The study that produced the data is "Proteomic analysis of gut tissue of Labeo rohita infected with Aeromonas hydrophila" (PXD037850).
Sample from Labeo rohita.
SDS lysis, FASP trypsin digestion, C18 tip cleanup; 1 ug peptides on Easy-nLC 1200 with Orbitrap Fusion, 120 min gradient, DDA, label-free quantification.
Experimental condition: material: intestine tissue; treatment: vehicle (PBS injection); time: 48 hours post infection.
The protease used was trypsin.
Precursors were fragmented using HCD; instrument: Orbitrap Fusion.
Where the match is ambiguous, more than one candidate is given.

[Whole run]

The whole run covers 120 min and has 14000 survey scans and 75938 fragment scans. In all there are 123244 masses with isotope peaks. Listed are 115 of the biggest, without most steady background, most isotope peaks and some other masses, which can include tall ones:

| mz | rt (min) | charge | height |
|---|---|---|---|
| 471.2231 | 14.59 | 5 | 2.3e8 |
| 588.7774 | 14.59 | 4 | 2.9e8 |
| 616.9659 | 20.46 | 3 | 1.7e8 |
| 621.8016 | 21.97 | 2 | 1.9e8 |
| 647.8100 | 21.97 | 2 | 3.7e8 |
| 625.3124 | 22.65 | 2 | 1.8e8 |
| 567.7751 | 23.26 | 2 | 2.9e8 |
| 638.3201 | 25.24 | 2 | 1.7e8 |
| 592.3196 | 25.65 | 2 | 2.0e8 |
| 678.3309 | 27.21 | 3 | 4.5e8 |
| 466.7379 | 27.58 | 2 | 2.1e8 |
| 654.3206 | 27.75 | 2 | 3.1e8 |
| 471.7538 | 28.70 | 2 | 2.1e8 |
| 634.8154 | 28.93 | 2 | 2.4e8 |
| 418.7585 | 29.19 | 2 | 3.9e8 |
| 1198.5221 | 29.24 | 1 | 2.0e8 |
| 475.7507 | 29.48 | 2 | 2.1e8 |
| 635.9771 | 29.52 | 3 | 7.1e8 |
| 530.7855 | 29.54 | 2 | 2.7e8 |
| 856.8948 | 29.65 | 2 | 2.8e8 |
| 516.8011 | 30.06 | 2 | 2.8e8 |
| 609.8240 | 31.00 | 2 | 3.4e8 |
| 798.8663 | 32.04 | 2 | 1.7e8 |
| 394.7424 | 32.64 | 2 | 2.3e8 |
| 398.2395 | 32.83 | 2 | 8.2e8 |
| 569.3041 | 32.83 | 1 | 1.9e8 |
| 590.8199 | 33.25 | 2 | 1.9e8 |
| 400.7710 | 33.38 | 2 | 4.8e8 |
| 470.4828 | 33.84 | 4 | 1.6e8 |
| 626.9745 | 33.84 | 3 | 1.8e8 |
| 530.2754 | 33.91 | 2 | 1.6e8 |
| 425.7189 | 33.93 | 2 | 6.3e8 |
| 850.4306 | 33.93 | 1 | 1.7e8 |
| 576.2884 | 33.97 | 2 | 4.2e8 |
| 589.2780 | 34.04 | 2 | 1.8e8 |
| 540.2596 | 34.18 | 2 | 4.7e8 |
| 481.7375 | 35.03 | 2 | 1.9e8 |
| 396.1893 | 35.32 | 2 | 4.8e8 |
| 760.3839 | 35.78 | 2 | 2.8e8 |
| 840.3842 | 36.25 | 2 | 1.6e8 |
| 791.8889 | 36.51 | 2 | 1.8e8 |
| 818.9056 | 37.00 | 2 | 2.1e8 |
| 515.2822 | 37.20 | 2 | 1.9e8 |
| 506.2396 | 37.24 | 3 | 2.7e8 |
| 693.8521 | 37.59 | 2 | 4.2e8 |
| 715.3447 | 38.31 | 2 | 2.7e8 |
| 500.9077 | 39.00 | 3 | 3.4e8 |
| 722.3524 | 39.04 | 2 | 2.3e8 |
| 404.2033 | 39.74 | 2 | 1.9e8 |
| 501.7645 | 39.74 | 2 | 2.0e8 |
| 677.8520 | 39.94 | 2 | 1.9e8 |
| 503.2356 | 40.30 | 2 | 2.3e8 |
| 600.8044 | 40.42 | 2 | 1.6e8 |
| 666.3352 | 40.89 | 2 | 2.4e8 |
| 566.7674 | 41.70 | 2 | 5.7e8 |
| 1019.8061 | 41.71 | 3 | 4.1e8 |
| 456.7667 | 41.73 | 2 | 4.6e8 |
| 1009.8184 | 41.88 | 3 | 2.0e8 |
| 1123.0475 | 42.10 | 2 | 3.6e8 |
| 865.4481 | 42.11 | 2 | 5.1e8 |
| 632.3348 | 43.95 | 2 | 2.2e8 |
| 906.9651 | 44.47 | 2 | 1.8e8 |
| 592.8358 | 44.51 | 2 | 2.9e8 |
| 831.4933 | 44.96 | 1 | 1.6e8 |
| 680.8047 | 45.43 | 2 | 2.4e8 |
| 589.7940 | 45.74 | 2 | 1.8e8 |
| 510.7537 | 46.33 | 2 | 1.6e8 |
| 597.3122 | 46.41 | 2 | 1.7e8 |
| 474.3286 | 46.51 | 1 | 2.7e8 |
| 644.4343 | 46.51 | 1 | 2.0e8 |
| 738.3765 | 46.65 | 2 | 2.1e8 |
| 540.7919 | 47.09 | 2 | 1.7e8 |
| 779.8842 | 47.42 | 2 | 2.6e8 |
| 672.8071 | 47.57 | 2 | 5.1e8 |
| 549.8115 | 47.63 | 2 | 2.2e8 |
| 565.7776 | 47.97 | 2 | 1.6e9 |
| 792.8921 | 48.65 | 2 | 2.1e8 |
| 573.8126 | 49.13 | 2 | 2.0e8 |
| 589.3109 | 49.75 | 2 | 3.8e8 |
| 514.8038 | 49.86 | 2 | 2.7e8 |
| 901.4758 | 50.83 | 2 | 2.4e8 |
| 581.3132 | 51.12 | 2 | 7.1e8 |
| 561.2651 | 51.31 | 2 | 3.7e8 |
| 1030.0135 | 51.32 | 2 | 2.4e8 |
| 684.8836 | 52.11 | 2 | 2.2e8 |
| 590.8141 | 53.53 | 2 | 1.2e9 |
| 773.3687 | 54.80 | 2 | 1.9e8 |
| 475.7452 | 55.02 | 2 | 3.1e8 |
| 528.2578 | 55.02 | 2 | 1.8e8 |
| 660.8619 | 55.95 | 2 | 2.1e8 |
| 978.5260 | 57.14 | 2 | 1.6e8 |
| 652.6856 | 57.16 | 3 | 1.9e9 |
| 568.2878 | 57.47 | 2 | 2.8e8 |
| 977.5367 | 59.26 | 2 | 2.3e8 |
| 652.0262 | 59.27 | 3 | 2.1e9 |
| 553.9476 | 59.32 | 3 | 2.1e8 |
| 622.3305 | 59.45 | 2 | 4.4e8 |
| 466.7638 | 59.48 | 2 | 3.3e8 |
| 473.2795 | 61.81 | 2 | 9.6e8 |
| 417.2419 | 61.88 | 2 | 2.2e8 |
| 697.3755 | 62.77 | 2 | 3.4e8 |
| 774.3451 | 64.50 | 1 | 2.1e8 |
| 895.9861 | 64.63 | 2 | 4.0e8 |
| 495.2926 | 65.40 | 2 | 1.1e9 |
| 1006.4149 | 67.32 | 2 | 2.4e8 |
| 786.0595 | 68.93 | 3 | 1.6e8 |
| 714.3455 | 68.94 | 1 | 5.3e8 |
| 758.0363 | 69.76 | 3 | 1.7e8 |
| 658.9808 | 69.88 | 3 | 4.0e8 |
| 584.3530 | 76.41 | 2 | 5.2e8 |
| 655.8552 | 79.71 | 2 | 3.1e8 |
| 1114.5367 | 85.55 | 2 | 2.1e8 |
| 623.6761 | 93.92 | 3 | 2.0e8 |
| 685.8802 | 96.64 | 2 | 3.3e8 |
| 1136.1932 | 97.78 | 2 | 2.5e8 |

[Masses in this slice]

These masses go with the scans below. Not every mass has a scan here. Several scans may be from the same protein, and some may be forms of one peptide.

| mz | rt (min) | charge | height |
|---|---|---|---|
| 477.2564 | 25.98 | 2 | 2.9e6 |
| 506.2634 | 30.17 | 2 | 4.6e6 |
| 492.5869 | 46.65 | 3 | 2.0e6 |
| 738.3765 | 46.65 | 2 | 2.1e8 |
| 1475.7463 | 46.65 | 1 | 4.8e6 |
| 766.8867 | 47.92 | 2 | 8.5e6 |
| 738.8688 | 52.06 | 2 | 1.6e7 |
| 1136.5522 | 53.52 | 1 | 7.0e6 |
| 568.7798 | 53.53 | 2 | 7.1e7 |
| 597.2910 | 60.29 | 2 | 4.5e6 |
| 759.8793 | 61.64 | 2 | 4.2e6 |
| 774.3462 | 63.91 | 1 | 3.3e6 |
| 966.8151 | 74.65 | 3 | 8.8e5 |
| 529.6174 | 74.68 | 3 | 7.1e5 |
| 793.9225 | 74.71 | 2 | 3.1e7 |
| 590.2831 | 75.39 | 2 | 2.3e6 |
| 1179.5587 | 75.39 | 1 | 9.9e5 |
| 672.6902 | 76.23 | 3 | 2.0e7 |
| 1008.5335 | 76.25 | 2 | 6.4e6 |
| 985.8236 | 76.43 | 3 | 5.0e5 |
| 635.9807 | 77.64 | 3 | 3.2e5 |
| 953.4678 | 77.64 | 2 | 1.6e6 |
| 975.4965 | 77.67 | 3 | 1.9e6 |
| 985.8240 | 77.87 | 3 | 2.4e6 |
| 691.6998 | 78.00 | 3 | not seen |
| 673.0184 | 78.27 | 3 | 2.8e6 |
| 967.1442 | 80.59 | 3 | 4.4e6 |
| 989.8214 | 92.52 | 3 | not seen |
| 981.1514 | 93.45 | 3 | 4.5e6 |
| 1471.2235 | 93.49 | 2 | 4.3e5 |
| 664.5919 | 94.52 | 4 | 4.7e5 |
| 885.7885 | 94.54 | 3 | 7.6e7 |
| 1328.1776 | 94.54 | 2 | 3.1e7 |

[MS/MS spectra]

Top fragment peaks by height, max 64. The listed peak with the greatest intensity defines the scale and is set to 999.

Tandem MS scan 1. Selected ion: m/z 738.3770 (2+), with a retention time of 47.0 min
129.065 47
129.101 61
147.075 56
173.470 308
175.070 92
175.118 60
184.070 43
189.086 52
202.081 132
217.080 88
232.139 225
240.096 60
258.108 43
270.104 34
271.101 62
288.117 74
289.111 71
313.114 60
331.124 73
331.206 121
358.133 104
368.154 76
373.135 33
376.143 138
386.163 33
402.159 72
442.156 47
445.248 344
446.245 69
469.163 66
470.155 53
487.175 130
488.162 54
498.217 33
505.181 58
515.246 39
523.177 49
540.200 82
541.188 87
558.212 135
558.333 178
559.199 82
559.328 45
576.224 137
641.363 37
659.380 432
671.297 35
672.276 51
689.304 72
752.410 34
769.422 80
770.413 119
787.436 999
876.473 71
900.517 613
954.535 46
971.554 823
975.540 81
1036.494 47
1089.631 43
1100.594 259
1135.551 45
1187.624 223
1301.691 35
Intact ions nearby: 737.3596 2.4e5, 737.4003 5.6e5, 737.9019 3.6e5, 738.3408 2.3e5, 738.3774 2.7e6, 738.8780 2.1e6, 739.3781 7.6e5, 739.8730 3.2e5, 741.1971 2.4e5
Fragment assignments:
147.075: a2
175.070: b2
175.118: y1
184.070: int(SN-H2O)
189.086: int(SE-CO)
202.081: int(SN)
217.080: int(SE)
232.139: y2
270.104: int(SEA-H2O)
271.101: b3-H2O
288.117: int(SEA)
289.111: b3
313.114: int(NSE-H2O)
331.124: int(NSE)
331.206: y3
358.133: b4-H2O
376.143: b4
402.159: int(NSEA)
445.248: y4
487.175: b5-H2O
488.162: b5-NH3
505.181: b5
558.212: b6-H2O
558.333: y5
559.199: b6-NH3
576.224: b6
641.363: y6-H2O
659.380: y6
671.297: b7-H2O
672.276: b7-NH3
689.304: b7
769.422: y7-H2O
770.413: y7-NH3
787.436: y7
900.517: y8
954.535: y9-NH3
971.554: y9
1100.594: y10
1187.624: y11
Peptide: SSNSEAIQTINVGR
Reliability: high, 99%

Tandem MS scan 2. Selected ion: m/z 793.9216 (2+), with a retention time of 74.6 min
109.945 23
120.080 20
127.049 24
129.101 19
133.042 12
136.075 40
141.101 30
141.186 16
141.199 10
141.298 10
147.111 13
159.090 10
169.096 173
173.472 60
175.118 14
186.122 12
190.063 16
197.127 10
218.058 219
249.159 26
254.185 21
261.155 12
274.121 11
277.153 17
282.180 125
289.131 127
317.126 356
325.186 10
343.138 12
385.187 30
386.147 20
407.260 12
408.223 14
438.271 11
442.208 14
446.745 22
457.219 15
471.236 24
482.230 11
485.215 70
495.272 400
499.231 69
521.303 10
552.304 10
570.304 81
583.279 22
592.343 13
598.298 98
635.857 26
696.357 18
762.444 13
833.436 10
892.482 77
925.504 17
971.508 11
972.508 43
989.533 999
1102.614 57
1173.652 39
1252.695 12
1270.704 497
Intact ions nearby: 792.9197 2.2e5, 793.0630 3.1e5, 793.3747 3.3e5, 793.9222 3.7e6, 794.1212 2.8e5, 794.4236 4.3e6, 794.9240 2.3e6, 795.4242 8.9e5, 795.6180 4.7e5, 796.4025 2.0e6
Fragment assignments:
133.042: a1
136.075: immonium Y
141.101: int(PA-CO)
169.096: int(PA)
175.118: y1
190.063: a2
197.127: int(VP)
218.058: b2
282.180: int(PAI)
289.131: a3
317.126: b3
325.186: int(GVPA)
407.260: int(IPPV)
446.745: y8 2+
457.219: a5
482.230: y4
485.215: b5
495.272: y9 2+
570.304: a6
583.279: y5
598.298: b6
635.857: y12 2+
696.357: y6
892.482: y8
972.508: y9-NH3
989.533: y9
1102.614: y10
1173.652: y11
1252.695: y12-H2O
1270.704: y12
Peptide: C(cam)GVPAIPPVITGYSR
Reliability: high, 99%

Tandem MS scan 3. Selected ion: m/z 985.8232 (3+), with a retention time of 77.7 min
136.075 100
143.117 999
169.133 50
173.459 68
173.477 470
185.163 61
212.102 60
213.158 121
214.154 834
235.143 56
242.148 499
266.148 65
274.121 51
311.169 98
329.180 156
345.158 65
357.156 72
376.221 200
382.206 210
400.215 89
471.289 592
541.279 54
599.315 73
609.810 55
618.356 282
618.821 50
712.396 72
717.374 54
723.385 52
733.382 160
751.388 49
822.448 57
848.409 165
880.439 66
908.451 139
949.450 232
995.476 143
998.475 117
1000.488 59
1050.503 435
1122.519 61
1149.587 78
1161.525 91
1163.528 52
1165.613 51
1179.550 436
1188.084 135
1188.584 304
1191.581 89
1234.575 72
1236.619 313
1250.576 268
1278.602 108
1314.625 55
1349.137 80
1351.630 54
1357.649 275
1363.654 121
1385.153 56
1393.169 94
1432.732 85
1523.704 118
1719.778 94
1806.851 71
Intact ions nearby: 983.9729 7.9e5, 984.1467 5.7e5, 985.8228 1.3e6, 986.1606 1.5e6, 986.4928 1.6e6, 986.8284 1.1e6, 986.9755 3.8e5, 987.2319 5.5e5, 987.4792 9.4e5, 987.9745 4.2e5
Fragment assignments:
143.117: a1
212.102: int(PGG)
214.154: a2
242.148: b2
274.121: int(C(cam)L)
311.169: b3-H2O
329.180: b3
345.158: int(C(cam)LA)
357.156: int(PVC(cam))
382.206: b4-H2O
400.215: b4
471.289: y5
541.279: int(PVC(cam)LA)
599.315: b6
609.810: b12-H2O 2+
618.356: y6
618.821: b12 2+
712.396: b7
733.382: y7
848.409: y8
880.439: b17-NH3 2+
949.450: y9
995.476: b19-NH3 2+
1050.503: y10
1122.519: y21 2+
1149.587: b11
1161.525: y11-H2O
1179.550: y11
1234.575: b23-NH3 2+
1236.619: b12
1250.576: y12
1278.602: y24 2+
1349.137: y26-NH3 2+
1357.649: y26 2+
1363.654: y13
1393.169: y27 2+
1432.732: b14
1523.704: y14
1806.851: y17
Peptide: (cam)-LASAAQLNSHVSPVC(cam)LAETTDDFPGGLK
Reliability: medium, 80%
Close rivals: something unlisted, very low, 20%

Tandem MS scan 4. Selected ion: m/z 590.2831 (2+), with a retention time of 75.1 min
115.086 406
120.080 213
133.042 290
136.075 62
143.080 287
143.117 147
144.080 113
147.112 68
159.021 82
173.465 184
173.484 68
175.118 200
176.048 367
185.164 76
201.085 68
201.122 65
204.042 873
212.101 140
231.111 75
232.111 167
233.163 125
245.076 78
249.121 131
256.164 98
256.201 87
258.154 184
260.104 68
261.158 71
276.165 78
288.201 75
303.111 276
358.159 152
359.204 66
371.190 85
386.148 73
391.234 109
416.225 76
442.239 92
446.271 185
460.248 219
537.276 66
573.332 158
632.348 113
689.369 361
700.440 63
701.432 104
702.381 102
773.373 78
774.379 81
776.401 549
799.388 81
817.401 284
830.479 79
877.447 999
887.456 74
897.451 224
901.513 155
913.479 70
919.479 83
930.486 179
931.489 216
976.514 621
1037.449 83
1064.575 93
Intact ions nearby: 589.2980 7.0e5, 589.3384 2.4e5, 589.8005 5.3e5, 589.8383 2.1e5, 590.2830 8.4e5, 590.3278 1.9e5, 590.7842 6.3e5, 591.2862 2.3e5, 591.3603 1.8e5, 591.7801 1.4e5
Fragment assignments:
133.042: immonium C(cam)
175.118: y1
176.048: a1
201.122: int(VT)
204.042: b1
258.154: y2-H2O
276.165: y2
303.111: b2
386.148: b3-H2O
446.271: y4
632.348: y5
689.369: y6
776.401: y7
877.447: y8
976.514: y9
Peptide: (carb)-C(cam)VTSGWGLTR
Reliability: fairly high, 90%

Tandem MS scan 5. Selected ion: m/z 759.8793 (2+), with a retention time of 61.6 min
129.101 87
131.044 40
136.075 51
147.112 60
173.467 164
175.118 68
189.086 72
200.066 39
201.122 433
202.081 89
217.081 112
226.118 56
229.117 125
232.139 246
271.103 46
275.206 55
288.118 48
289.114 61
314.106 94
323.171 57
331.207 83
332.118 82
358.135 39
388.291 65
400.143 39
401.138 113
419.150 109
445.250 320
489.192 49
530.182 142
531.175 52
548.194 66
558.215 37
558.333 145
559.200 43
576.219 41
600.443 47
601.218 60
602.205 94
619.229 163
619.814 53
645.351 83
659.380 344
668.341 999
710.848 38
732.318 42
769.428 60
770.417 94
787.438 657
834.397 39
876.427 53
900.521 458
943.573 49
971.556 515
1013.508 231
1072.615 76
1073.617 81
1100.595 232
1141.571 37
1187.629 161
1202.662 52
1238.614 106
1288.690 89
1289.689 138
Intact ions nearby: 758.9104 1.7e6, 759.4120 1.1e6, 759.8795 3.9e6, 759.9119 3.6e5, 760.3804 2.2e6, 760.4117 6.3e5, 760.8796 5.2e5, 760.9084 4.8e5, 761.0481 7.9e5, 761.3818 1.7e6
Against scan 1, the neutral mass is about 43.00 Da heavier. Recurring here: that scan's y4, y5, y6, y7, y8, y9, y10 and y11. Shifted by that mass: scan 1's b3 to 332.118, b4 to 419.150, b5 to 548.194, b6 to 619.229, b7 to 732.318.
Fragment assignments:
131.044: b1
175.118: y1
189.086: int(SE-CO)
200.066: b2-H2O
202.081: int(SN)
217.081: int(SE)
232.139: y2
271.103: int(SNS-H2O)
288.118: int(SEA)
289.114: int(SNS)
314.106: b3-H2O
331.207: y3
332.118: b3
401.138: b4-H2O
419.150: b4
445.250: y4
530.182: b5-H2O
548.194: b5
558.333: y5
601.218: b6-H2O
602.205: b6-NH3
619.229: b6
659.380: y6
732.318: b7
769.428: y7-H2O
770.417: y7-NH3
787.438: y7
900.521: y8
971.556: y9
1100.595: y10
1187.629: y11
Peptide: (carb)-SSNSEAIQTINVGR
Reliability: fairly high, 85%
Close rivals: something unlisted, very low, 15%

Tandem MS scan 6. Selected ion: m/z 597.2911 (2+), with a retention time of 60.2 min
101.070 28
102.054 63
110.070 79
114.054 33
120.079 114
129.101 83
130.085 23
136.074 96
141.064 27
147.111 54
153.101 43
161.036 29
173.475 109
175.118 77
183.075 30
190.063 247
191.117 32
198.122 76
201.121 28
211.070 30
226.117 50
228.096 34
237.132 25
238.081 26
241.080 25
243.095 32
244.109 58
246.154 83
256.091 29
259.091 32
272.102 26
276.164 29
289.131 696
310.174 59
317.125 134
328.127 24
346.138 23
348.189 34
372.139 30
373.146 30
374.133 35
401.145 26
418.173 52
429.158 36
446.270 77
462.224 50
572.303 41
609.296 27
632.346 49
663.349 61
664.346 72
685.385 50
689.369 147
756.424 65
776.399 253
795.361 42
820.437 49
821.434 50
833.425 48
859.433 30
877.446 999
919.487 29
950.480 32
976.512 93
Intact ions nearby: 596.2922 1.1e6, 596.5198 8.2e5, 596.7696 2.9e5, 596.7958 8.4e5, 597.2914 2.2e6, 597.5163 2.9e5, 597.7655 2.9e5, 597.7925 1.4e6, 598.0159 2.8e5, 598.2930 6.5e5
Compared with scan 4, the neutral mass is about 14.02 Da heavier. Recurring here: scan 4's y1, y2, y4, y5, y6, y7, y8 and y9. Shifted by that mass: scan 4's b2 to 317.125.
Fragment assignments:
175.118: y1
190.063: a1
201.121: int(VT)
276.164: y2
289.131: a2
317.125: b2
418.173: b3
446.270: y4
632.346: y5
689.369: y6
776.399: y7
859.433: y8-H2O
877.446: y8
976.512: y9
Peptide: (cam)-C(cam)VTSGWGLTR
Reliability: medium, 75%
Close rivals: something unlisted, very low, 25%

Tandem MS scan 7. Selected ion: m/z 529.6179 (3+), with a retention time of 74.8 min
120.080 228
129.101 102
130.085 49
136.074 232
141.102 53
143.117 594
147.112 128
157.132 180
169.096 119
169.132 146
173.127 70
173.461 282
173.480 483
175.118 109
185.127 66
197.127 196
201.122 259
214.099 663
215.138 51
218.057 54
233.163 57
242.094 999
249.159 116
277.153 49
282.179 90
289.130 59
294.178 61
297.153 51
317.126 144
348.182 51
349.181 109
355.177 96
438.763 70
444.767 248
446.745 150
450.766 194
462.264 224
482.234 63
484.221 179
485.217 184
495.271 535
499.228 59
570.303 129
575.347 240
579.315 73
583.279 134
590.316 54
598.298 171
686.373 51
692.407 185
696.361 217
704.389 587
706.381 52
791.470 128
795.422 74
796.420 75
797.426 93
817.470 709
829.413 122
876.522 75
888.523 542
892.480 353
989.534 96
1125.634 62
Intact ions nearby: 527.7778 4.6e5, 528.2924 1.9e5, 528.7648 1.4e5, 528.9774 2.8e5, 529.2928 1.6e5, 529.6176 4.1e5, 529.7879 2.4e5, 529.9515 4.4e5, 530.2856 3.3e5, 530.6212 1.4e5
Same neutral mass as scan 2, at another charge and at about the same time. The peaks in common include that scan's y1, y4, y5, y6, y8, y8 2+, y9 and y9 2+.
Fragment assignments:
136.074: immonium Y
175.118: y1
218.057: b2
282.179: int(PAI)
289.130: a3
294.178: int(PPV)
317.126: b3
446.745: y8 2+
482.234: y4
485.217: b5
495.271: y9 2+
570.303: a6
575.347: int(PAIPPV)
583.279: y5
598.298: b6
696.361: y6
795.422: y7
796.420: y7 isotope
892.480: y8
989.534: y9
Peptide: C(cam)GVPAIPPVITGYSR
Reliability: high, 99%

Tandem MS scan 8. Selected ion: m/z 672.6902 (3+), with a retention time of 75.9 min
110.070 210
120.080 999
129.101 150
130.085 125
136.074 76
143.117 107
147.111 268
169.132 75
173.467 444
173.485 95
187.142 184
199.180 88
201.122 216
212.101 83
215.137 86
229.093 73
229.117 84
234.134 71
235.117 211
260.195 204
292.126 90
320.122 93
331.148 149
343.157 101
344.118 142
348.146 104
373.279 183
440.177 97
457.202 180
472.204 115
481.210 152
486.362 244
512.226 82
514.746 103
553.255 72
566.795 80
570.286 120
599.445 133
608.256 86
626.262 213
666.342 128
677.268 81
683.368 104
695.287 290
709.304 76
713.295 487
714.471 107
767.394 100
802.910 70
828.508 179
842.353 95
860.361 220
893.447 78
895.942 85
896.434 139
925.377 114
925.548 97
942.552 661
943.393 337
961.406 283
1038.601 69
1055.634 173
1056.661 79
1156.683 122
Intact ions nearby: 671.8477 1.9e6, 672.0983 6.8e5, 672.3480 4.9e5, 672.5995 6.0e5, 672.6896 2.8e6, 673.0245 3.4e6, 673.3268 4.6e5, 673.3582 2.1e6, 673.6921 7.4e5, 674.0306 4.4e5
Fragment assignments:
110.070: immonium H
120.080: immonium F
129.101: y1-H2O
130.085: y1-NH3
136.074: immonium Y
147.111: y1
187.142: y3 2+
201.122: int(DI-CO)
212.101: int(PN)
215.137: int(TI)
229.093: int(NN)
229.117: int(DI)
235.117: b2
260.195: y2
331.148: b3-H2O
343.157: int(NDI)
344.118: int(NND)
348.146: b6-H2O 2+
373.279: y3
457.202: int(INND)
472.204: b8-H2O 2+
481.210: b8 2+
486.362: y4
512.226: b4
599.445: y5
608.256: b5-H2O
626.262: b5
695.287: b6-H2O
709.304: b12 2+
713.295: b6
714.471: y6
828.508: y7
842.353: b7-H2O
860.361: b7
942.552: y8
943.393: b8-H2O
961.406: b8
1038.601: y9-NH3
1055.634: y9
1156.683: y10
Peptide: HPNYNSFTINNDILLIK
Reliability: high, 99%

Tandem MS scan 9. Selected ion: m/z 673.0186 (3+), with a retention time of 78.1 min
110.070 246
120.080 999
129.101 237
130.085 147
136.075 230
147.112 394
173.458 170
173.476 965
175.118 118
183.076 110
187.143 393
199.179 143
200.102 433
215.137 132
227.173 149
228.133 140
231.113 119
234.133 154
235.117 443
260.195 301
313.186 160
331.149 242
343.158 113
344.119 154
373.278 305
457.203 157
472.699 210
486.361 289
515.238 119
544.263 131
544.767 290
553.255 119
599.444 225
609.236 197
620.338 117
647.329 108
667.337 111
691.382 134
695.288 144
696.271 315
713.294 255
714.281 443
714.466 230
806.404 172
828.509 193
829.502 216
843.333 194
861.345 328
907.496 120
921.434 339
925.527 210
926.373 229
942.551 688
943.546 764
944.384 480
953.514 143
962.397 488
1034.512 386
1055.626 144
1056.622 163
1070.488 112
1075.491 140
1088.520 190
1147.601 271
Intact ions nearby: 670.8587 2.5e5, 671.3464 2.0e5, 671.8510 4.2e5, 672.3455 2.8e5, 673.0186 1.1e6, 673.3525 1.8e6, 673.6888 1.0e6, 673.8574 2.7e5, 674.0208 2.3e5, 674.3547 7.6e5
Compared with scan 8, this peptide measures about 0.99 Da heavier. The peaks in common include that scan's y2, y3, y3 2+, y4, y5, y6, y7 and y8. Shifted by that mass: that scan's b6 to 714.281, b7 to 861.345, b8 to 962.397.
Fragment assignments:
110.070: immonium H
120.080: immonium F
129.101: y1-H2O
130.085: y1-NH3
136.075: immonium Y
147.112: y1
187.143: y3 2+
199.179: int(IL-CO)
215.137: int(TI)
227.173: int(IL)
228.133: int(IN)
235.117: b2
260.195: y2
331.149: b3-H2O
343.158: int(NDI)
344.119: int(NND)
373.278: y3
457.203: int(INND)
472.699: b8-H2O 2+
486.361: y4
599.444: y5
609.236: b5-H2O
667.337: parent-NH3 3+
696.271: b6-H2O
714.281: b6
714.466: y6
828.509: y7
843.333: b7-H2O
861.345: b7
925.527: y8-NH3
942.551: y8
943.546: y8 isotope
944.384: b8-H2O
962.397: b8
Peptide: HPNYN(deam)SFTINNDILLIK
Reliability: medium, 75%
Close rivals: HPN(deam)YNSFTINNDILLIK, very low, 20%
Too few site-determining ions to place the modification firmly.

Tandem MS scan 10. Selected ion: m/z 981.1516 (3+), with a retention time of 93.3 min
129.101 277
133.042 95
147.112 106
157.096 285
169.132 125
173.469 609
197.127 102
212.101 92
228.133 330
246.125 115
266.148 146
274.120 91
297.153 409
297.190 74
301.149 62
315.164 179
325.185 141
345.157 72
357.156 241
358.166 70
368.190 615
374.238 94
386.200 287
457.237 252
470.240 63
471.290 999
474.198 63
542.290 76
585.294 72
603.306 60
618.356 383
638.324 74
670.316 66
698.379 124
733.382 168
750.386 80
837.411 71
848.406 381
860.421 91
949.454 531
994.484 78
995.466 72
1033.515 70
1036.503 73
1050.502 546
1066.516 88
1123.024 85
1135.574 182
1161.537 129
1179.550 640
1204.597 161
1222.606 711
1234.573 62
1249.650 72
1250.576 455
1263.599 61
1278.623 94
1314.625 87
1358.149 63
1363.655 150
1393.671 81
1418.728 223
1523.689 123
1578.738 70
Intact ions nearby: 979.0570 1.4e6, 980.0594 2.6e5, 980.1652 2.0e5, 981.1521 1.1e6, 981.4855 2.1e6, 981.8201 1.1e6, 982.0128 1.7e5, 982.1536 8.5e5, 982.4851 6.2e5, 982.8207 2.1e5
Fragment assignments:
129.101: a1
133.042: immonium C(cam)
147.112: y1
157.096: b1
169.132: int(PV-CO)
197.127: int(PV)
212.101: int(PGG)
228.133: b2
246.125: int(C(cam)L-CO)
274.120: int(C(cam)L)
297.153: b3-H2O
301.149: int(ASAA)
315.164: b3
325.185: int(PGGL)
345.157: int(C(cam)LA)
357.156: int(PVC(cam))
368.190: b4-H2O
374.238: y4
386.200: b4
457.237: b5
470.240: int(PVC(cam)L)
471.290: y5
474.198: int(C(cam)LAE)
585.294: b6
618.356: y6
670.316: int(PVC(cam)LAE)
698.379: b7
733.382: y7
837.411: b16-H2O 2+
848.406: y8
949.454: y9
1036.503: b10
1050.502: y10
1135.574: b11
1161.537: y11-H2O
1179.550: y11
1204.597: b12-H2O
1222.606: b12
1234.573: y23-NH3 2+
1250.576: y12
1278.623: y24 2+
1363.655: y13
1418.728: b14
1523.689: y14
Peptide: (carb)-LASAAQLNSHVSPVC(cam)LAETTDDFPGGLK
Reliability: fairly high, 85%
Close rivals: something unlisted, very low, 15%

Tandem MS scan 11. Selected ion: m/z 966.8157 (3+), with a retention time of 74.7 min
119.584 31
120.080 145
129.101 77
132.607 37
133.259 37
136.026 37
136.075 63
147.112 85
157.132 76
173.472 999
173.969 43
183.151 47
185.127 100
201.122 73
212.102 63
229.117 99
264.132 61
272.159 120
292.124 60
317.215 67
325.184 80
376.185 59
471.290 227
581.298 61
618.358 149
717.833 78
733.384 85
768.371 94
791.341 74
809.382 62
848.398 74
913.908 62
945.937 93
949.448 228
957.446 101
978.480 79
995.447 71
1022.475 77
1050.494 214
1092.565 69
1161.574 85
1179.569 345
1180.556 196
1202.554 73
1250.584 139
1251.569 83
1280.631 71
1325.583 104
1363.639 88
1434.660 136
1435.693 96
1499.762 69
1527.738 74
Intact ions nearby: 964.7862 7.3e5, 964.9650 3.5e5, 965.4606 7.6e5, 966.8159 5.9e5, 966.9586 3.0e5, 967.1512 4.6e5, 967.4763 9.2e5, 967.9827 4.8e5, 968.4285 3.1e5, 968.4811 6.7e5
Against scan 10, this peptide measures about 43.01 Da lighter. Recurring here: that scan's y1, y5, y6, y7, y8, y9, y10 and y12. Moved by the same mass: scan 10's b2 to 185.127, b3 to 272.159, b11 to 1092.565.
Fragment assignments:
120.080: immonium F
129.101: y1-H2O
147.112: y1
157.132: a2
185.127: b2
212.102: int(PGG)
272.159: b3
317.215: y3
325.184: b4-H2O
471.290: y5
581.298: b12-H2O 2+
618.358: y6
733.384: y7
768.371: b15 2+
848.398: y8
949.448: y9
1050.494: y10
1092.565: b11
1161.574: b12-H2O
1250.584: y12
Peptide: LASAAQLNSHVSPVC(cam)LAETTDDFPGGLK
Reliability: fairly high, 90%

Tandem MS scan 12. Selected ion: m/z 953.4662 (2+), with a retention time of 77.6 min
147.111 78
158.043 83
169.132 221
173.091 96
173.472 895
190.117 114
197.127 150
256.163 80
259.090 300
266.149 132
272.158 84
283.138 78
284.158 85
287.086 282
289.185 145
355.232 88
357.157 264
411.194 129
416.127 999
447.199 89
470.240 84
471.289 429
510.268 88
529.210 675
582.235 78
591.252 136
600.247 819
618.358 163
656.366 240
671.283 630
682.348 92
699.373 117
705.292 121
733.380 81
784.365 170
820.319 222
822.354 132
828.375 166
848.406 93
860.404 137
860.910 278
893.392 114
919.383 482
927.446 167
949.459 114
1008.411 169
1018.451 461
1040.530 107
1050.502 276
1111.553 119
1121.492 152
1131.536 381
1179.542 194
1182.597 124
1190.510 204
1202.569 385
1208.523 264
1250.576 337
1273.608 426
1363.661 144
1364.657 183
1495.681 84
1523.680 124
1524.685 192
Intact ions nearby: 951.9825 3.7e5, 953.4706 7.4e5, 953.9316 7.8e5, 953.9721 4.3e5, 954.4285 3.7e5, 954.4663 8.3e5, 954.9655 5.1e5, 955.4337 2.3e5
Against scan 11, the neutral mass is about 992.51 Da lighter. The peaks in common include scan 11's y1, y5, y6, y7, y8, y9, y10 and y12.
Fragment assignments:
147.111: y1
256.163: a3
266.149: b3-H2O
284.158: b3
471.289: y5
618.358: y6
733.380: y7
848.406: y8
860.404: y16 2+
860.910: y16 2+ isotope
949.459: y9
1050.502: y10
1179.542: y11
1250.576: y12
1363.661: y13
1364.657: y13 isotope
1523.680: y14
1524.685: y14 isotope
Peptide: VSPVC(cam)LAETTDDFPGGLK
Reliability: high, 99%

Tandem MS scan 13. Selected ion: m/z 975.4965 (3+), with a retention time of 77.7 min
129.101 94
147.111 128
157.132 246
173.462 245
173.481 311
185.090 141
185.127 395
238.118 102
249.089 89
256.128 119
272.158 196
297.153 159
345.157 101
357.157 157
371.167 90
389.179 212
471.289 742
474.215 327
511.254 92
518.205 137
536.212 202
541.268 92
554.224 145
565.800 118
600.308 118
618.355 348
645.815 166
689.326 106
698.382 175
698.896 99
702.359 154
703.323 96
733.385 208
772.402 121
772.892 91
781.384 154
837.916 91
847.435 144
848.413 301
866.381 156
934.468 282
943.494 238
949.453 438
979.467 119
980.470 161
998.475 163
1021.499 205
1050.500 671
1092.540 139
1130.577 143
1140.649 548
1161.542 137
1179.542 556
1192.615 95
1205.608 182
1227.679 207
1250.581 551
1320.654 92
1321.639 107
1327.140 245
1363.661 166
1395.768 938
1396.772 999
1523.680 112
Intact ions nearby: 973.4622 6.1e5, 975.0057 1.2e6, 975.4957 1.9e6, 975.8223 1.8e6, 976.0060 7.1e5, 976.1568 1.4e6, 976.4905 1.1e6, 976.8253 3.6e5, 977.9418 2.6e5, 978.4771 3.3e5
Against scan 12, this peptide measures about 1018.55 Da heavier. Recurring here: scan 12's y7, y8, y9, y10, y11, y12, y13 and y14.
Fragment assignments:
129.101: y1-H2O
147.111: y1
157.132: a2
185.090: int(SP)
185.127: b2
238.118: int(ASP-H2O)
256.128: int(ASP)
272.158: b3
297.153: int(PAQ)
345.157: int(C(cam)LA)
357.157: int(PVC(cam))
471.289: y5
618.355: y6
733.385: y7
781.384: b15 2+
848.413: y8
949.453: y9
1050.500: y10
1161.542: y11-H2O
1179.542: y11
1205.608: b12
1250.581: y12
1327.140: y25 2+
1363.661: y13
1523.680: y14
Peptide: LASPAQLNSHVSPVC(cam)LAETTDDFPGGLK
Reliability: fairly high, 90%

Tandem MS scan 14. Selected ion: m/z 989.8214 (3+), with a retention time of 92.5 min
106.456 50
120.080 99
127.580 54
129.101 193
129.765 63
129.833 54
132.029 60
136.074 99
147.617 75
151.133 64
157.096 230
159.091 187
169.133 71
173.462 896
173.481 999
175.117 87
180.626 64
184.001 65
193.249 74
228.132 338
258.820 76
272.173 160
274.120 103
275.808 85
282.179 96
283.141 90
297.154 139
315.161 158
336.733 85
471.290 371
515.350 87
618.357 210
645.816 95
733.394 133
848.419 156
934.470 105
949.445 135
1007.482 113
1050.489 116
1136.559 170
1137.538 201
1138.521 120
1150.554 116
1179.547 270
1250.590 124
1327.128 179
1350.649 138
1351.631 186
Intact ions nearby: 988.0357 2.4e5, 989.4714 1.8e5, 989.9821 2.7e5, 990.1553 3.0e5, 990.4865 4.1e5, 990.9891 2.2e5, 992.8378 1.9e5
Fragment assignments:
120.080: immonium F
129.101: a1
157.096: b1
228.132: b2
297.154: b3-H2O
315.161: b3
471.290: y5
618.357: y6
733.394: y7
848.419: y8
949.445: y9
1050.489: y10
1179.547: y11
1250.590: y12
1327.128: y25 2+
Peptide: (carb)-LASPAQLNSHVSPVC(cam)LAETTDDFPGGLK
Reliability: low, 40%
Close rivals: something unlisted, low, 60%

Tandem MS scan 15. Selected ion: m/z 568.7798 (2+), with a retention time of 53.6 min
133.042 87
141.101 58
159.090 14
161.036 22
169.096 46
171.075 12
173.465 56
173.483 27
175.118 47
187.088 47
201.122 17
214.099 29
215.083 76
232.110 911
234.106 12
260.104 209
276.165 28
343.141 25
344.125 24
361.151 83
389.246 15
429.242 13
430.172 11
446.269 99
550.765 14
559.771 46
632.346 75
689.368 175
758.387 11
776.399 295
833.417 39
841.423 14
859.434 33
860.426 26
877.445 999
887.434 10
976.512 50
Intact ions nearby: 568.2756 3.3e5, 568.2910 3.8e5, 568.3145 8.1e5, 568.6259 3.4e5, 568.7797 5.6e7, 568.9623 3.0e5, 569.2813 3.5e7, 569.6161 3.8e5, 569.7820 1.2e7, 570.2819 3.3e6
Compared with scan 4, this peptide measures about 43.01 Da lighter. Recurring here: that scan's y1, y2, y4, y5, y6, y7, y8 and y9. Moved by the same mass: scan 4's b2 to 260.104.
Fragment assignments:
133.042: a1
159.090: immonium W
175.118: y1
201.122: int(VT)
232.110: a2
260.104: b2
276.165: y2
343.141: b3-H2O
361.151: b3
389.246: y3
429.242: y4-NH3
430.172: b4-H2O
446.269: y4
559.771: parent-H2O 2+
632.346: y5
689.368: y6
758.387: y7-H2O
776.399: y7
859.434: y8-H2O
860.426: y8-NH3
877.445: y8
976.512: y9
Peptide: C(cam)VTSGWGLTR
Reliability: high, 99%

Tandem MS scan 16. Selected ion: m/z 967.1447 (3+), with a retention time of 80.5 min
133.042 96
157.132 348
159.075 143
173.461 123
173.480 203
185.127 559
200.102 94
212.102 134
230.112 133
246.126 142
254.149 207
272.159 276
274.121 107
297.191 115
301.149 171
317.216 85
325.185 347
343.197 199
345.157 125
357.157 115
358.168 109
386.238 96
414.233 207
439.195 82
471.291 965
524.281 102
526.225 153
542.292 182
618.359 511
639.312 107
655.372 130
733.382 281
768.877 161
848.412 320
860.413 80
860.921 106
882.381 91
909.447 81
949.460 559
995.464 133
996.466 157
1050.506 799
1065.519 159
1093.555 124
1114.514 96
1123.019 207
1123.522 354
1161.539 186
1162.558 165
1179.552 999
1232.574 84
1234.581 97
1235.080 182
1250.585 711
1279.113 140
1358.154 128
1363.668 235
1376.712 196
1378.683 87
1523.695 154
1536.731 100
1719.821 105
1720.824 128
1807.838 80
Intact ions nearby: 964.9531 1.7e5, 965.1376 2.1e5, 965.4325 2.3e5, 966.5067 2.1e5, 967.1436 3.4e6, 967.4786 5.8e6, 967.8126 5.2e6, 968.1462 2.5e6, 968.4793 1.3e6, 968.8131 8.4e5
Relative to scan 11, this peptide measures about 0.99 Da heavier. Recurring here: that scan's y3, y5, y6, y7, y8, y9, y10 and y12. Shifted by that mass, divided by the ion's charge: scan 11's b11 to 1093.555, b15 2+ to 768.877.
Fragment assignments:
133.042: immonium C(cam)
157.132: a2
159.075: int(AS)
185.127: b2
200.102: int(AQ)
212.102: int(PGG)
230.112: int(ASA)
246.126: int(C(cam)L-CO)
254.149: b3-H2O
272.159: b3
274.121: int(C(cam)L)
301.149: int(ASAA)
317.216: y3
325.185: b4-H2O
343.197: b4
345.157: int(C(cam)LA)
357.157: int(PVC(cam))
358.168: int(SAAQ)
386.238: a5
414.233: b5
439.195: int(N(deam)SHV)
471.291: y5
524.281: b6-H2O
542.292: b6
618.359: y6
655.372: b7
733.382: y7
768.877: b15 2+
848.412: y8
860.413: y16 2+
860.921: y16 2+ isotope
949.460: y9
1050.506: y10
1065.519: y20 2+
1093.555: b11
1114.514: y21-NH3 2+
1123.019: y21 2+
1123.522: y21 2+ isotope
1161.539: y11-H2O
1179.552: y11
1232.574: y12-H2O
1234.581: y23-H2O 2+
1235.080: y23-NH3 2+
1250.585: y12
1279.113: y24 2+
1358.154: y26 2+
1363.668: y13
1376.712: b14
1523.695: y14
1536.731: b15
1719.821: y16
1720.824: y16 isotope
Peptide: LASAAQLN(deam)SHVSPVC(cam)LAETTDDFPGGLK
Reliability: fairly high, 95%

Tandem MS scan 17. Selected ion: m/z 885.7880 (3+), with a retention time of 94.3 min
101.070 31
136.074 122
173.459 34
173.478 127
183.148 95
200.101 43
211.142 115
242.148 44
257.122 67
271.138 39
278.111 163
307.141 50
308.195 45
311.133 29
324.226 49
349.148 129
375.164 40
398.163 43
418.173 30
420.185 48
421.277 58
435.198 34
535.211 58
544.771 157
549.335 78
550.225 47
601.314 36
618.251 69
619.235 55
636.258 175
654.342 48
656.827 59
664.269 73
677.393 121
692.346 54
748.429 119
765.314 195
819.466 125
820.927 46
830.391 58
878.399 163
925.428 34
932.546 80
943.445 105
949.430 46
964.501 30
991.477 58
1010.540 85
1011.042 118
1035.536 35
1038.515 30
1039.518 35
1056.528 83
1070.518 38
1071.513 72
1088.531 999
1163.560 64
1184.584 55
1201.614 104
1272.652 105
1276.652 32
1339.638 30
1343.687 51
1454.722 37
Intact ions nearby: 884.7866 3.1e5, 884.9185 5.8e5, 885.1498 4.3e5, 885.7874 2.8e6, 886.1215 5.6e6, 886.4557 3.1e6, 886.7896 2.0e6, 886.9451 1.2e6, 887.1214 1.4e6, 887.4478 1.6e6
Fragment assignments:
101.070: immonium Q
136.074: immonium Y
183.148: int(PL-CO)
200.101: int(QA)
211.142: int(PL)
242.148: int(LQ)
257.122: int(QQ)
271.138: int(QAA)
278.111: b2
307.141: y2
308.195: int(PPL)
324.226: int(PLL)
349.148: b3
418.173: y3-NH3
420.185: b4
421.277: int(PPLL)
435.198: y3
535.211: b5
544.771: y9 2+
549.335: int(PPLLQ)
550.225: y4
601.314: y10 2+
618.251: b6-H2O
619.235: b6-NH3
636.258: b6
654.342: int(PLLTND)
664.269: y5
677.393: int(PPLLQQ)
765.314: y6
878.399: y7
925.428: b9-H2O
943.445: b9
991.477: y8
1010.540: y18 2+
1011.042: y18 2+ isotope
1038.515: b10-H2O
1039.518: b10-H2O isotope
1056.528: b10
1070.518: y9-H2O
1071.513: y9-NH3
1088.531: y9
1184.584: b11
1201.614: y10
1272.652: y11
1343.687: y12
1454.722: b14
Peptide: YNAADTPPLLQQAALPLLTNDQC(cam)K
Reliability: high, 99%

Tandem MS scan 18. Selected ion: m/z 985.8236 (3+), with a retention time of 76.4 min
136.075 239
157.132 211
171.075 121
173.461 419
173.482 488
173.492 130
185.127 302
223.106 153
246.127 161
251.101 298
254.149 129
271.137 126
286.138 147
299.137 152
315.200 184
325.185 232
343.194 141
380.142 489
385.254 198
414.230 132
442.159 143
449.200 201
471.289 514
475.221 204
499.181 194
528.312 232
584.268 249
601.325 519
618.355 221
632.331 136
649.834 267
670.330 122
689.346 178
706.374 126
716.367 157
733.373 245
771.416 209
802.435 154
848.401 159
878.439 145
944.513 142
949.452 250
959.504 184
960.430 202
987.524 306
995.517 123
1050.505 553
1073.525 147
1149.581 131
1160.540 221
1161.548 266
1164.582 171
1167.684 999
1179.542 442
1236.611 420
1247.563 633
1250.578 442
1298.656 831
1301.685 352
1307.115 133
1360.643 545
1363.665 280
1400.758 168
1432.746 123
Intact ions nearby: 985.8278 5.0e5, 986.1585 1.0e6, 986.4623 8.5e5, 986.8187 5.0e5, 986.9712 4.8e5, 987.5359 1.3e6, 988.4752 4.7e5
Against scan 11, the neutral mass is about 57.02 Da heavier. Recurring here: that scan's b2, y5, y6, y7, y8, y9, y10 and y12. Shifted by that mass: scan 11's b11 to 1149.581.
Fragment assignments:
157.132: a2
185.127: b2
254.149: b3-H2O
271.137: int(AAQ)
315.200: a4
325.185: b4-H2O
343.194: b4
414.230: b5
471.289: y5
475.221: y9 2+
601.325: y6-NH3
618.355: y6
716.367: y7-NH3
733.373: y7
848.401: y8
949.452: y9
1050.505: y10
1149.581: b11
1160.540: b22-H2O 2+
1161.548: y11-H2O
1179.542: y11
1236.611: b12
1250.578: y12
1307.115: y24 2+
1363.665: y13
1432.746: b14
Peptide: LASAAQLNSH(cam)VSPVC(cam)LAETTDDFPGGLK
Reliability: medium, 65%
Close rivals: something unlisted, very low, 35%

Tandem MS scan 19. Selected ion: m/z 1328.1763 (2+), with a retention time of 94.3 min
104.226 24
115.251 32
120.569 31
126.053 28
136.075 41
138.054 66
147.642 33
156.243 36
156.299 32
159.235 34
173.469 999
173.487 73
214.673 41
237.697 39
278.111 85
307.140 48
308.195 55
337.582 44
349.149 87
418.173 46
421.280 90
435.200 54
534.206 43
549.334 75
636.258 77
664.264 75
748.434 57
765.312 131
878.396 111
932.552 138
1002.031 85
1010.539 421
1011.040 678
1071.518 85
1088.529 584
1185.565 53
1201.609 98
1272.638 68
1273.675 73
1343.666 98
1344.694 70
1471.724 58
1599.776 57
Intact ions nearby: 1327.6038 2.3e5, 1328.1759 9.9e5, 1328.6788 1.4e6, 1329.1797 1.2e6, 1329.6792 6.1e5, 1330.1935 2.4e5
The same neutral mass as scan 17, in a different charge state and at about the same time. Shared peaks include scan 17's y5, y6, y7, y9, y10, y11, y12 and y18 2+.
Fragment assignments:
136.075: immonium Y
278.111: b2
307.140: y2
308.195: int(PPL)
349.149: b3
418.173: y3-NH3
421.280: int(PPLL)
435.200: y3
549.334: int(PPLLQ)
636.258: b6
664.264: y5
765.312: y6
878.396: y7
1002.031: y18-NH3 2+
1010.539: y18 2+
1011.040: y18 2+ isotope
1071.518: y9-NH3
1088.529: y9
1201.609: y10
1272.638: y11
1343.666: y12
1471.724: y13
1599.776: y14
Peptide: YNAADTPPLLQQAALPLLTNDQC(cam)K
Reliability: fairly high, 90%

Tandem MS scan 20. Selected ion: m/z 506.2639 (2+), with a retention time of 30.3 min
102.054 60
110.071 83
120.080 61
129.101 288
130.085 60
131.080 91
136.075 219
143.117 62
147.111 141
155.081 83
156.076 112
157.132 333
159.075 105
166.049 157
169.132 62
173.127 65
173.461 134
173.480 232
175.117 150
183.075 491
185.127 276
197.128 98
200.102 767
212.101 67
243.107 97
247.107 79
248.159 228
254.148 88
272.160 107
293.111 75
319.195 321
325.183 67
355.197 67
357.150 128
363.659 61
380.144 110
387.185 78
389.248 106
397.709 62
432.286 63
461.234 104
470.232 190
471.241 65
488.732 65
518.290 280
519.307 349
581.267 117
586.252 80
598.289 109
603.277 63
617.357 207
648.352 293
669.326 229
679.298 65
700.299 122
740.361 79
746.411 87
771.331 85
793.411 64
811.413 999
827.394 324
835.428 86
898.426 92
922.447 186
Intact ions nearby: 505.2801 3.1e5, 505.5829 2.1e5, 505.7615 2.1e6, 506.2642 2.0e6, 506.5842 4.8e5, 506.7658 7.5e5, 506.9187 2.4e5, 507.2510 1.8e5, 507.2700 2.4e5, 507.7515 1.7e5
Fragment assignments:
110.071: immonium H
156.076: y1
157.132: a2
185.127: b2
243.107: y2
254.148: b3-H2O
272.160: b3
325.183: b4-H2O
357.150: y3
470.232: y4
581.267: y5-NH3
598.289: y5
669.326: y6
740.361: y7
827.394: y8
898.426: y9
Peptide: LASAAQLNSH
Reliability: high, 99%

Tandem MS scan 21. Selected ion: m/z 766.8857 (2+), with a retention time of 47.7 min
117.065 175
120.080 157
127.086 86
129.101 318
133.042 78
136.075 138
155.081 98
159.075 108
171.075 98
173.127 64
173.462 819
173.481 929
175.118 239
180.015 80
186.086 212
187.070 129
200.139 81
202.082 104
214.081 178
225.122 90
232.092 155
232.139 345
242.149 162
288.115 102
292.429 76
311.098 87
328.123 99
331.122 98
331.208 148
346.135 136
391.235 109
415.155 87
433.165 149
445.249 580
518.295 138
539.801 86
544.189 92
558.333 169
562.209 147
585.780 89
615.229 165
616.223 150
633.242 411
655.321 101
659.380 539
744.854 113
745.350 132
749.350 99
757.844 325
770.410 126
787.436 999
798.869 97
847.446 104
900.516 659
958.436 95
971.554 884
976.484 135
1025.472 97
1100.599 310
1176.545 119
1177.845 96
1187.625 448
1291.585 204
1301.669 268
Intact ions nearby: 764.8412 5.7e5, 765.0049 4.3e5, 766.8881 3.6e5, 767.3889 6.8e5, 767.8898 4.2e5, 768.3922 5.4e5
Compared with scan 1, the neutral mass is about 57.02 Da heavier. The peaks in common include that scan's y4, y5, y6, y7, y8, y9, y10 and y11. Shifted by that mass: scan 1's b2 to 232.092, b3 to 346.135, b4 to 433.165, b5 to 562.209, b6 to 633.242.
Fragment assignments:
117.065: a1
175.118: y1
202.082: int(SN)
214.081: b2-H2O
232.092: b2
232.139: y2
242.149: int(IQ)
288.115: int(SEA)
328.123: b3-H2O
331.122: int(NSE)
331.208: y3
346.135: b3
415.155: b4-H2O
433.165: b4
445.249: y4
544.189: b5-H2O
558.333: y5
562.209: b5
615.229: b6-H2O
616.223: b6-NH3
633.242: b6
659.380: y6
770.410: y7-NH3
787.436: y7
900.516: y8
971.554: y9
1100.599: y10
1187.625: y11
1301.669: y12
Peptide: (cam)-SSNSEAIQTINVGR
Reliability: medium, 70%
Close rivals: something unlisted, very low, 30%

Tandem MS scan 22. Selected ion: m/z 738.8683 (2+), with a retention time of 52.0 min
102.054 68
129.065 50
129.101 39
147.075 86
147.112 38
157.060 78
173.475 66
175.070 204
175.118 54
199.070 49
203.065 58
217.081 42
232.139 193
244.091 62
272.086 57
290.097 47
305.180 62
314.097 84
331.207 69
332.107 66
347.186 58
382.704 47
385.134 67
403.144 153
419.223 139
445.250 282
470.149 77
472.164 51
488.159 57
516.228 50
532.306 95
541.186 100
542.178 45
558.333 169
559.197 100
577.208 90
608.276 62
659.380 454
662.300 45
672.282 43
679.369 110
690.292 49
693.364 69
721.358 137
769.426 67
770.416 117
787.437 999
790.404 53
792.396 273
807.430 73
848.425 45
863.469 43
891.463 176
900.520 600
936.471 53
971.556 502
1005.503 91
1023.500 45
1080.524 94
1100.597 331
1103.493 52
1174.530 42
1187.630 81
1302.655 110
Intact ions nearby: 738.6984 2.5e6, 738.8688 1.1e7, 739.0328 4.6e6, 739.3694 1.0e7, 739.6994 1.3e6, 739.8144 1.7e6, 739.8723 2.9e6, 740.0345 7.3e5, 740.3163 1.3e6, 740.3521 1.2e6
Compared with scan 1, this peptide measures about 0.98 Da heavier. Shared peaks include scan 1's y4, y5, y6, y7, y8, y9, y10 and y11. Shifted by that mass: scan 1's b3 to 290.097, b6 to 577.208, b7 to 690.292.
Fragment assignments:
102.054: immonium E
147.075: a2
157.060: b2-H2O
175.070: b2
175.118: y1
199.070: int(SE-H2O)
203.065: int(SN(deam))
217.081: int(SE)
232.139: y2
272.086: b3-H2O
290.097: b3
314.097: int(N(deam)SE-H2O)
331.207: y3
332.107: int(N(deam)SE)
403.144: int(N(deam)SEA)
445.250: y4
488.159: b5-H2O
558.333: y5
559.197: b6-H2O
577.208: b6
659.380: y6
662.300: a7
672.282: b7-H2O
690.292: b7
769.426: y7-H2O
770.416: y7-NH3
787.437: y7
900.520: y8
971.556: y9
1100.597: y10
1187.630: y11
1302.655: y12
Peptide: SSN(deam)SEAIQTINVGR
Reliability: high, 99%

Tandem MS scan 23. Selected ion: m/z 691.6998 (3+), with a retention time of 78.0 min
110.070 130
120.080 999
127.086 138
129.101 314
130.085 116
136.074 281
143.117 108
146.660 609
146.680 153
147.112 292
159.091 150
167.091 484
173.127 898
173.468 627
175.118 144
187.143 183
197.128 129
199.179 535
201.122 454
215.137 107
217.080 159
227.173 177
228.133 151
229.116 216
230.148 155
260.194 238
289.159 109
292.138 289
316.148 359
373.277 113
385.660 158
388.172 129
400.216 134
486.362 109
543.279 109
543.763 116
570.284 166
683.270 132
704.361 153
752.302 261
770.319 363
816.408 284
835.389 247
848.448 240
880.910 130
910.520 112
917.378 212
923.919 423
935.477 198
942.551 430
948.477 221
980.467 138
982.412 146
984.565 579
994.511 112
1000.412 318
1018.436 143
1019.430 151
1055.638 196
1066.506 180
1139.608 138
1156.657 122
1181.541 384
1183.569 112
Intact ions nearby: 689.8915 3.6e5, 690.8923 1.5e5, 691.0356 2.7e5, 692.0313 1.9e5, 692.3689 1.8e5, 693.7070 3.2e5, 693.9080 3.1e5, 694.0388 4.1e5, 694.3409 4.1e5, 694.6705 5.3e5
Fragment assignments:
110.070: immonium H
120.080: immonium F
129.101: y1-H2O
130.085: y1-NH3
136.074: immonium Y
147.112: y1
167.091: a1
187.143: y3 2+
260.194: y2
292.138: b2
373.277: y3
385.660: b6 2+
388.172: b3-H2O
486.362: y4
752.302: b6-H2O
770.319: b6
917.378: b7
942.551: y8
1000.412: b8-H2O
1018.436: b8
1055.638: y9
Peptide: H(cam)PNYNSFTINNDILLIK
Reliability: low, 45%
Close rivals: (cam)-HPNYNSFTINNDILLIK, very low, 25%; something unlisted, very low, 30%
Too few site-determining ions to place the modification firmly.

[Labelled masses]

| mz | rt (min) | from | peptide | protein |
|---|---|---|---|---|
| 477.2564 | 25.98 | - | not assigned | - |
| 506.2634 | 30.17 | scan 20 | LASAAQLNSH | chymotrypsin (A0A498MID9) |
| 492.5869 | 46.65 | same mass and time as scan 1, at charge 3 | SSNSEAIQTINVGR | chymotrypsin (A0A498MID9) |
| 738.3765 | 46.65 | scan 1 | SSNSEAIQTINVGR | chymotrypsin (A0A498MID9) |
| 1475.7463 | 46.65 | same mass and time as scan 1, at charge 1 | SSNSEAIQTINVGR | chymotrypsin (A0A498MID9) |
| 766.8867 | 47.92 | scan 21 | (cam)-SSNSEAIQTINVGR (uncertain) | chymotrypsin (A0A498MID9), if the peptide is right |
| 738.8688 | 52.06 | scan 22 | SSN(deam)SEAIQTINVGR | chymotrypsin (A0A498MID9) |
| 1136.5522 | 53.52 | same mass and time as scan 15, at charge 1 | C(cam)VTSGWGLTR | chymotrypsin (A0A498MID9) |
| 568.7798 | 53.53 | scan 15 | C(cam)VTSGWGLTR | chymotrypsin (A0A498MID9) |
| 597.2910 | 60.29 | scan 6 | (cam)-C(cam)VTSGWGLTR (uncertain) | chymotrypsin (A0A498MID9), if the peptide is right |
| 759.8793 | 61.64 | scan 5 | (carb)-SSNSEAIQTINVGR | chymotrypsin (A0A498MID9) |
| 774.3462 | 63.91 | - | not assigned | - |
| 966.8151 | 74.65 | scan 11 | LASAAQLNSHVSPVC(cam)LAETTDDFPGGLK | chymotrypsin (A0A498MID9) |
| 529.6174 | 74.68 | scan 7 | C(cam)GVPAIPPVITGYSR | chymotrypsin (A0A498MID9) |
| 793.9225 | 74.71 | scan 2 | C(cam)GVPAIPPVITGYSR | chymotrypsin (A0A498MID9) |
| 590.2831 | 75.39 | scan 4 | (carb)-C(cam)VTSGWGLTR | chymotrypsin (A0A498MID9) |
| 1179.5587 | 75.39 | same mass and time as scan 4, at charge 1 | (carb)-C(cam)VTSGWGLTR | chymotrypsin (A0A498MID9) |
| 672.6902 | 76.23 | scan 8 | HPNYNSFTINNDILLIK | chymotrypsin (A0A498MID9) |
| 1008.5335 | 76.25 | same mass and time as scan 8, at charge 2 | HPNYNSFTINNDILLIK | chymotrypsin (A0A498MID9) |
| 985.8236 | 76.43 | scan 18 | LASAAQLNSH(cam)VSPVC(cam)LAETTDDFPGGLK (uncertain) | chymotrypsin (A0A498MID9), if the peptide is right |
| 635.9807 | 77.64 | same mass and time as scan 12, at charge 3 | VSPVC(cam)LAETTDDFPGGLK | chymotrypsin (A0A498MID9) |
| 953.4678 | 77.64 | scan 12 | VSPVC(cam)LAETTDDFPGGLK | chymotrypsin (A0A498MID9) |
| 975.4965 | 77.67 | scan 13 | LASPAQLNSHVSPVC(cam)LAETTDDFPGGLK | a variant or close relative of chymotrypsin (A0A498MID9) |
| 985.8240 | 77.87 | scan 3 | (cam)-LASAAQLNSHVSPVC(cam)LAETTDDFPGGLK (uncertain) | chymotrypsin (A0A498MID9), if the peptide is right |
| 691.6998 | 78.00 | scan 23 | H(cam)PNYNSFTINNDILLIK (only a guess) | chymotrypsin (A0A498MID9), if the peptide is right |
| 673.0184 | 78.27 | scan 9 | HPNYN(deam)SFTINNDILLIK (site uncertain) | chymotrypsin (A0A498MID9) |
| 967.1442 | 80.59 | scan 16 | LASAAQLN(deam)SHVSPVC(cam)LAETTDDFPGGLK | chymotrypsin (A0A498MID9) |
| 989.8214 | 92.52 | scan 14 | (carb)-LASPAQLNSHVSPVC(cam)LAETTDDFPGGLK (only a guess) | a variant or close relative of chymotrypsin (A0A498MID9), if the peptide is right |
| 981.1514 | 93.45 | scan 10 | (carb)-LASAAQLNSHVSPVC(cam)LAETTDDFPGGLK | chymotrypsin (A0A498MID9) |
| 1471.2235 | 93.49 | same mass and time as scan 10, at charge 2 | (carb)-LASAAQLNSHVSPVC(cam)LAETTDDFPGGLK | chymotrypsin (A0A498MID9) |
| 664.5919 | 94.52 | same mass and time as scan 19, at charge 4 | YNAADTPPLLQQAALPLLTNDQC(cam)K | chymotrypsin (A0A498MID9) |
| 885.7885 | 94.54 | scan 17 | YNAADTPPLLQQAALPLLTNDQC(cam)K | chymotrypsin (A0A498MID9) |
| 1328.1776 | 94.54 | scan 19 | YNAADTPPLLQQAALPLLTNDQC(cam)K | chymotrypsin (A0A498MID9) |

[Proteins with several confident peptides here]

- Scans 1, 2, 4, 5, 7, 8, 9, 10, 11, 12, 13, 15, 16, 17, 19, 20 and 22: 9 peptides of chymotrypsin (ROHU_024464, A0A498MID9) or of its close relatives. Scans 3, 6, 14, 18, 21 and 23 may belong here too.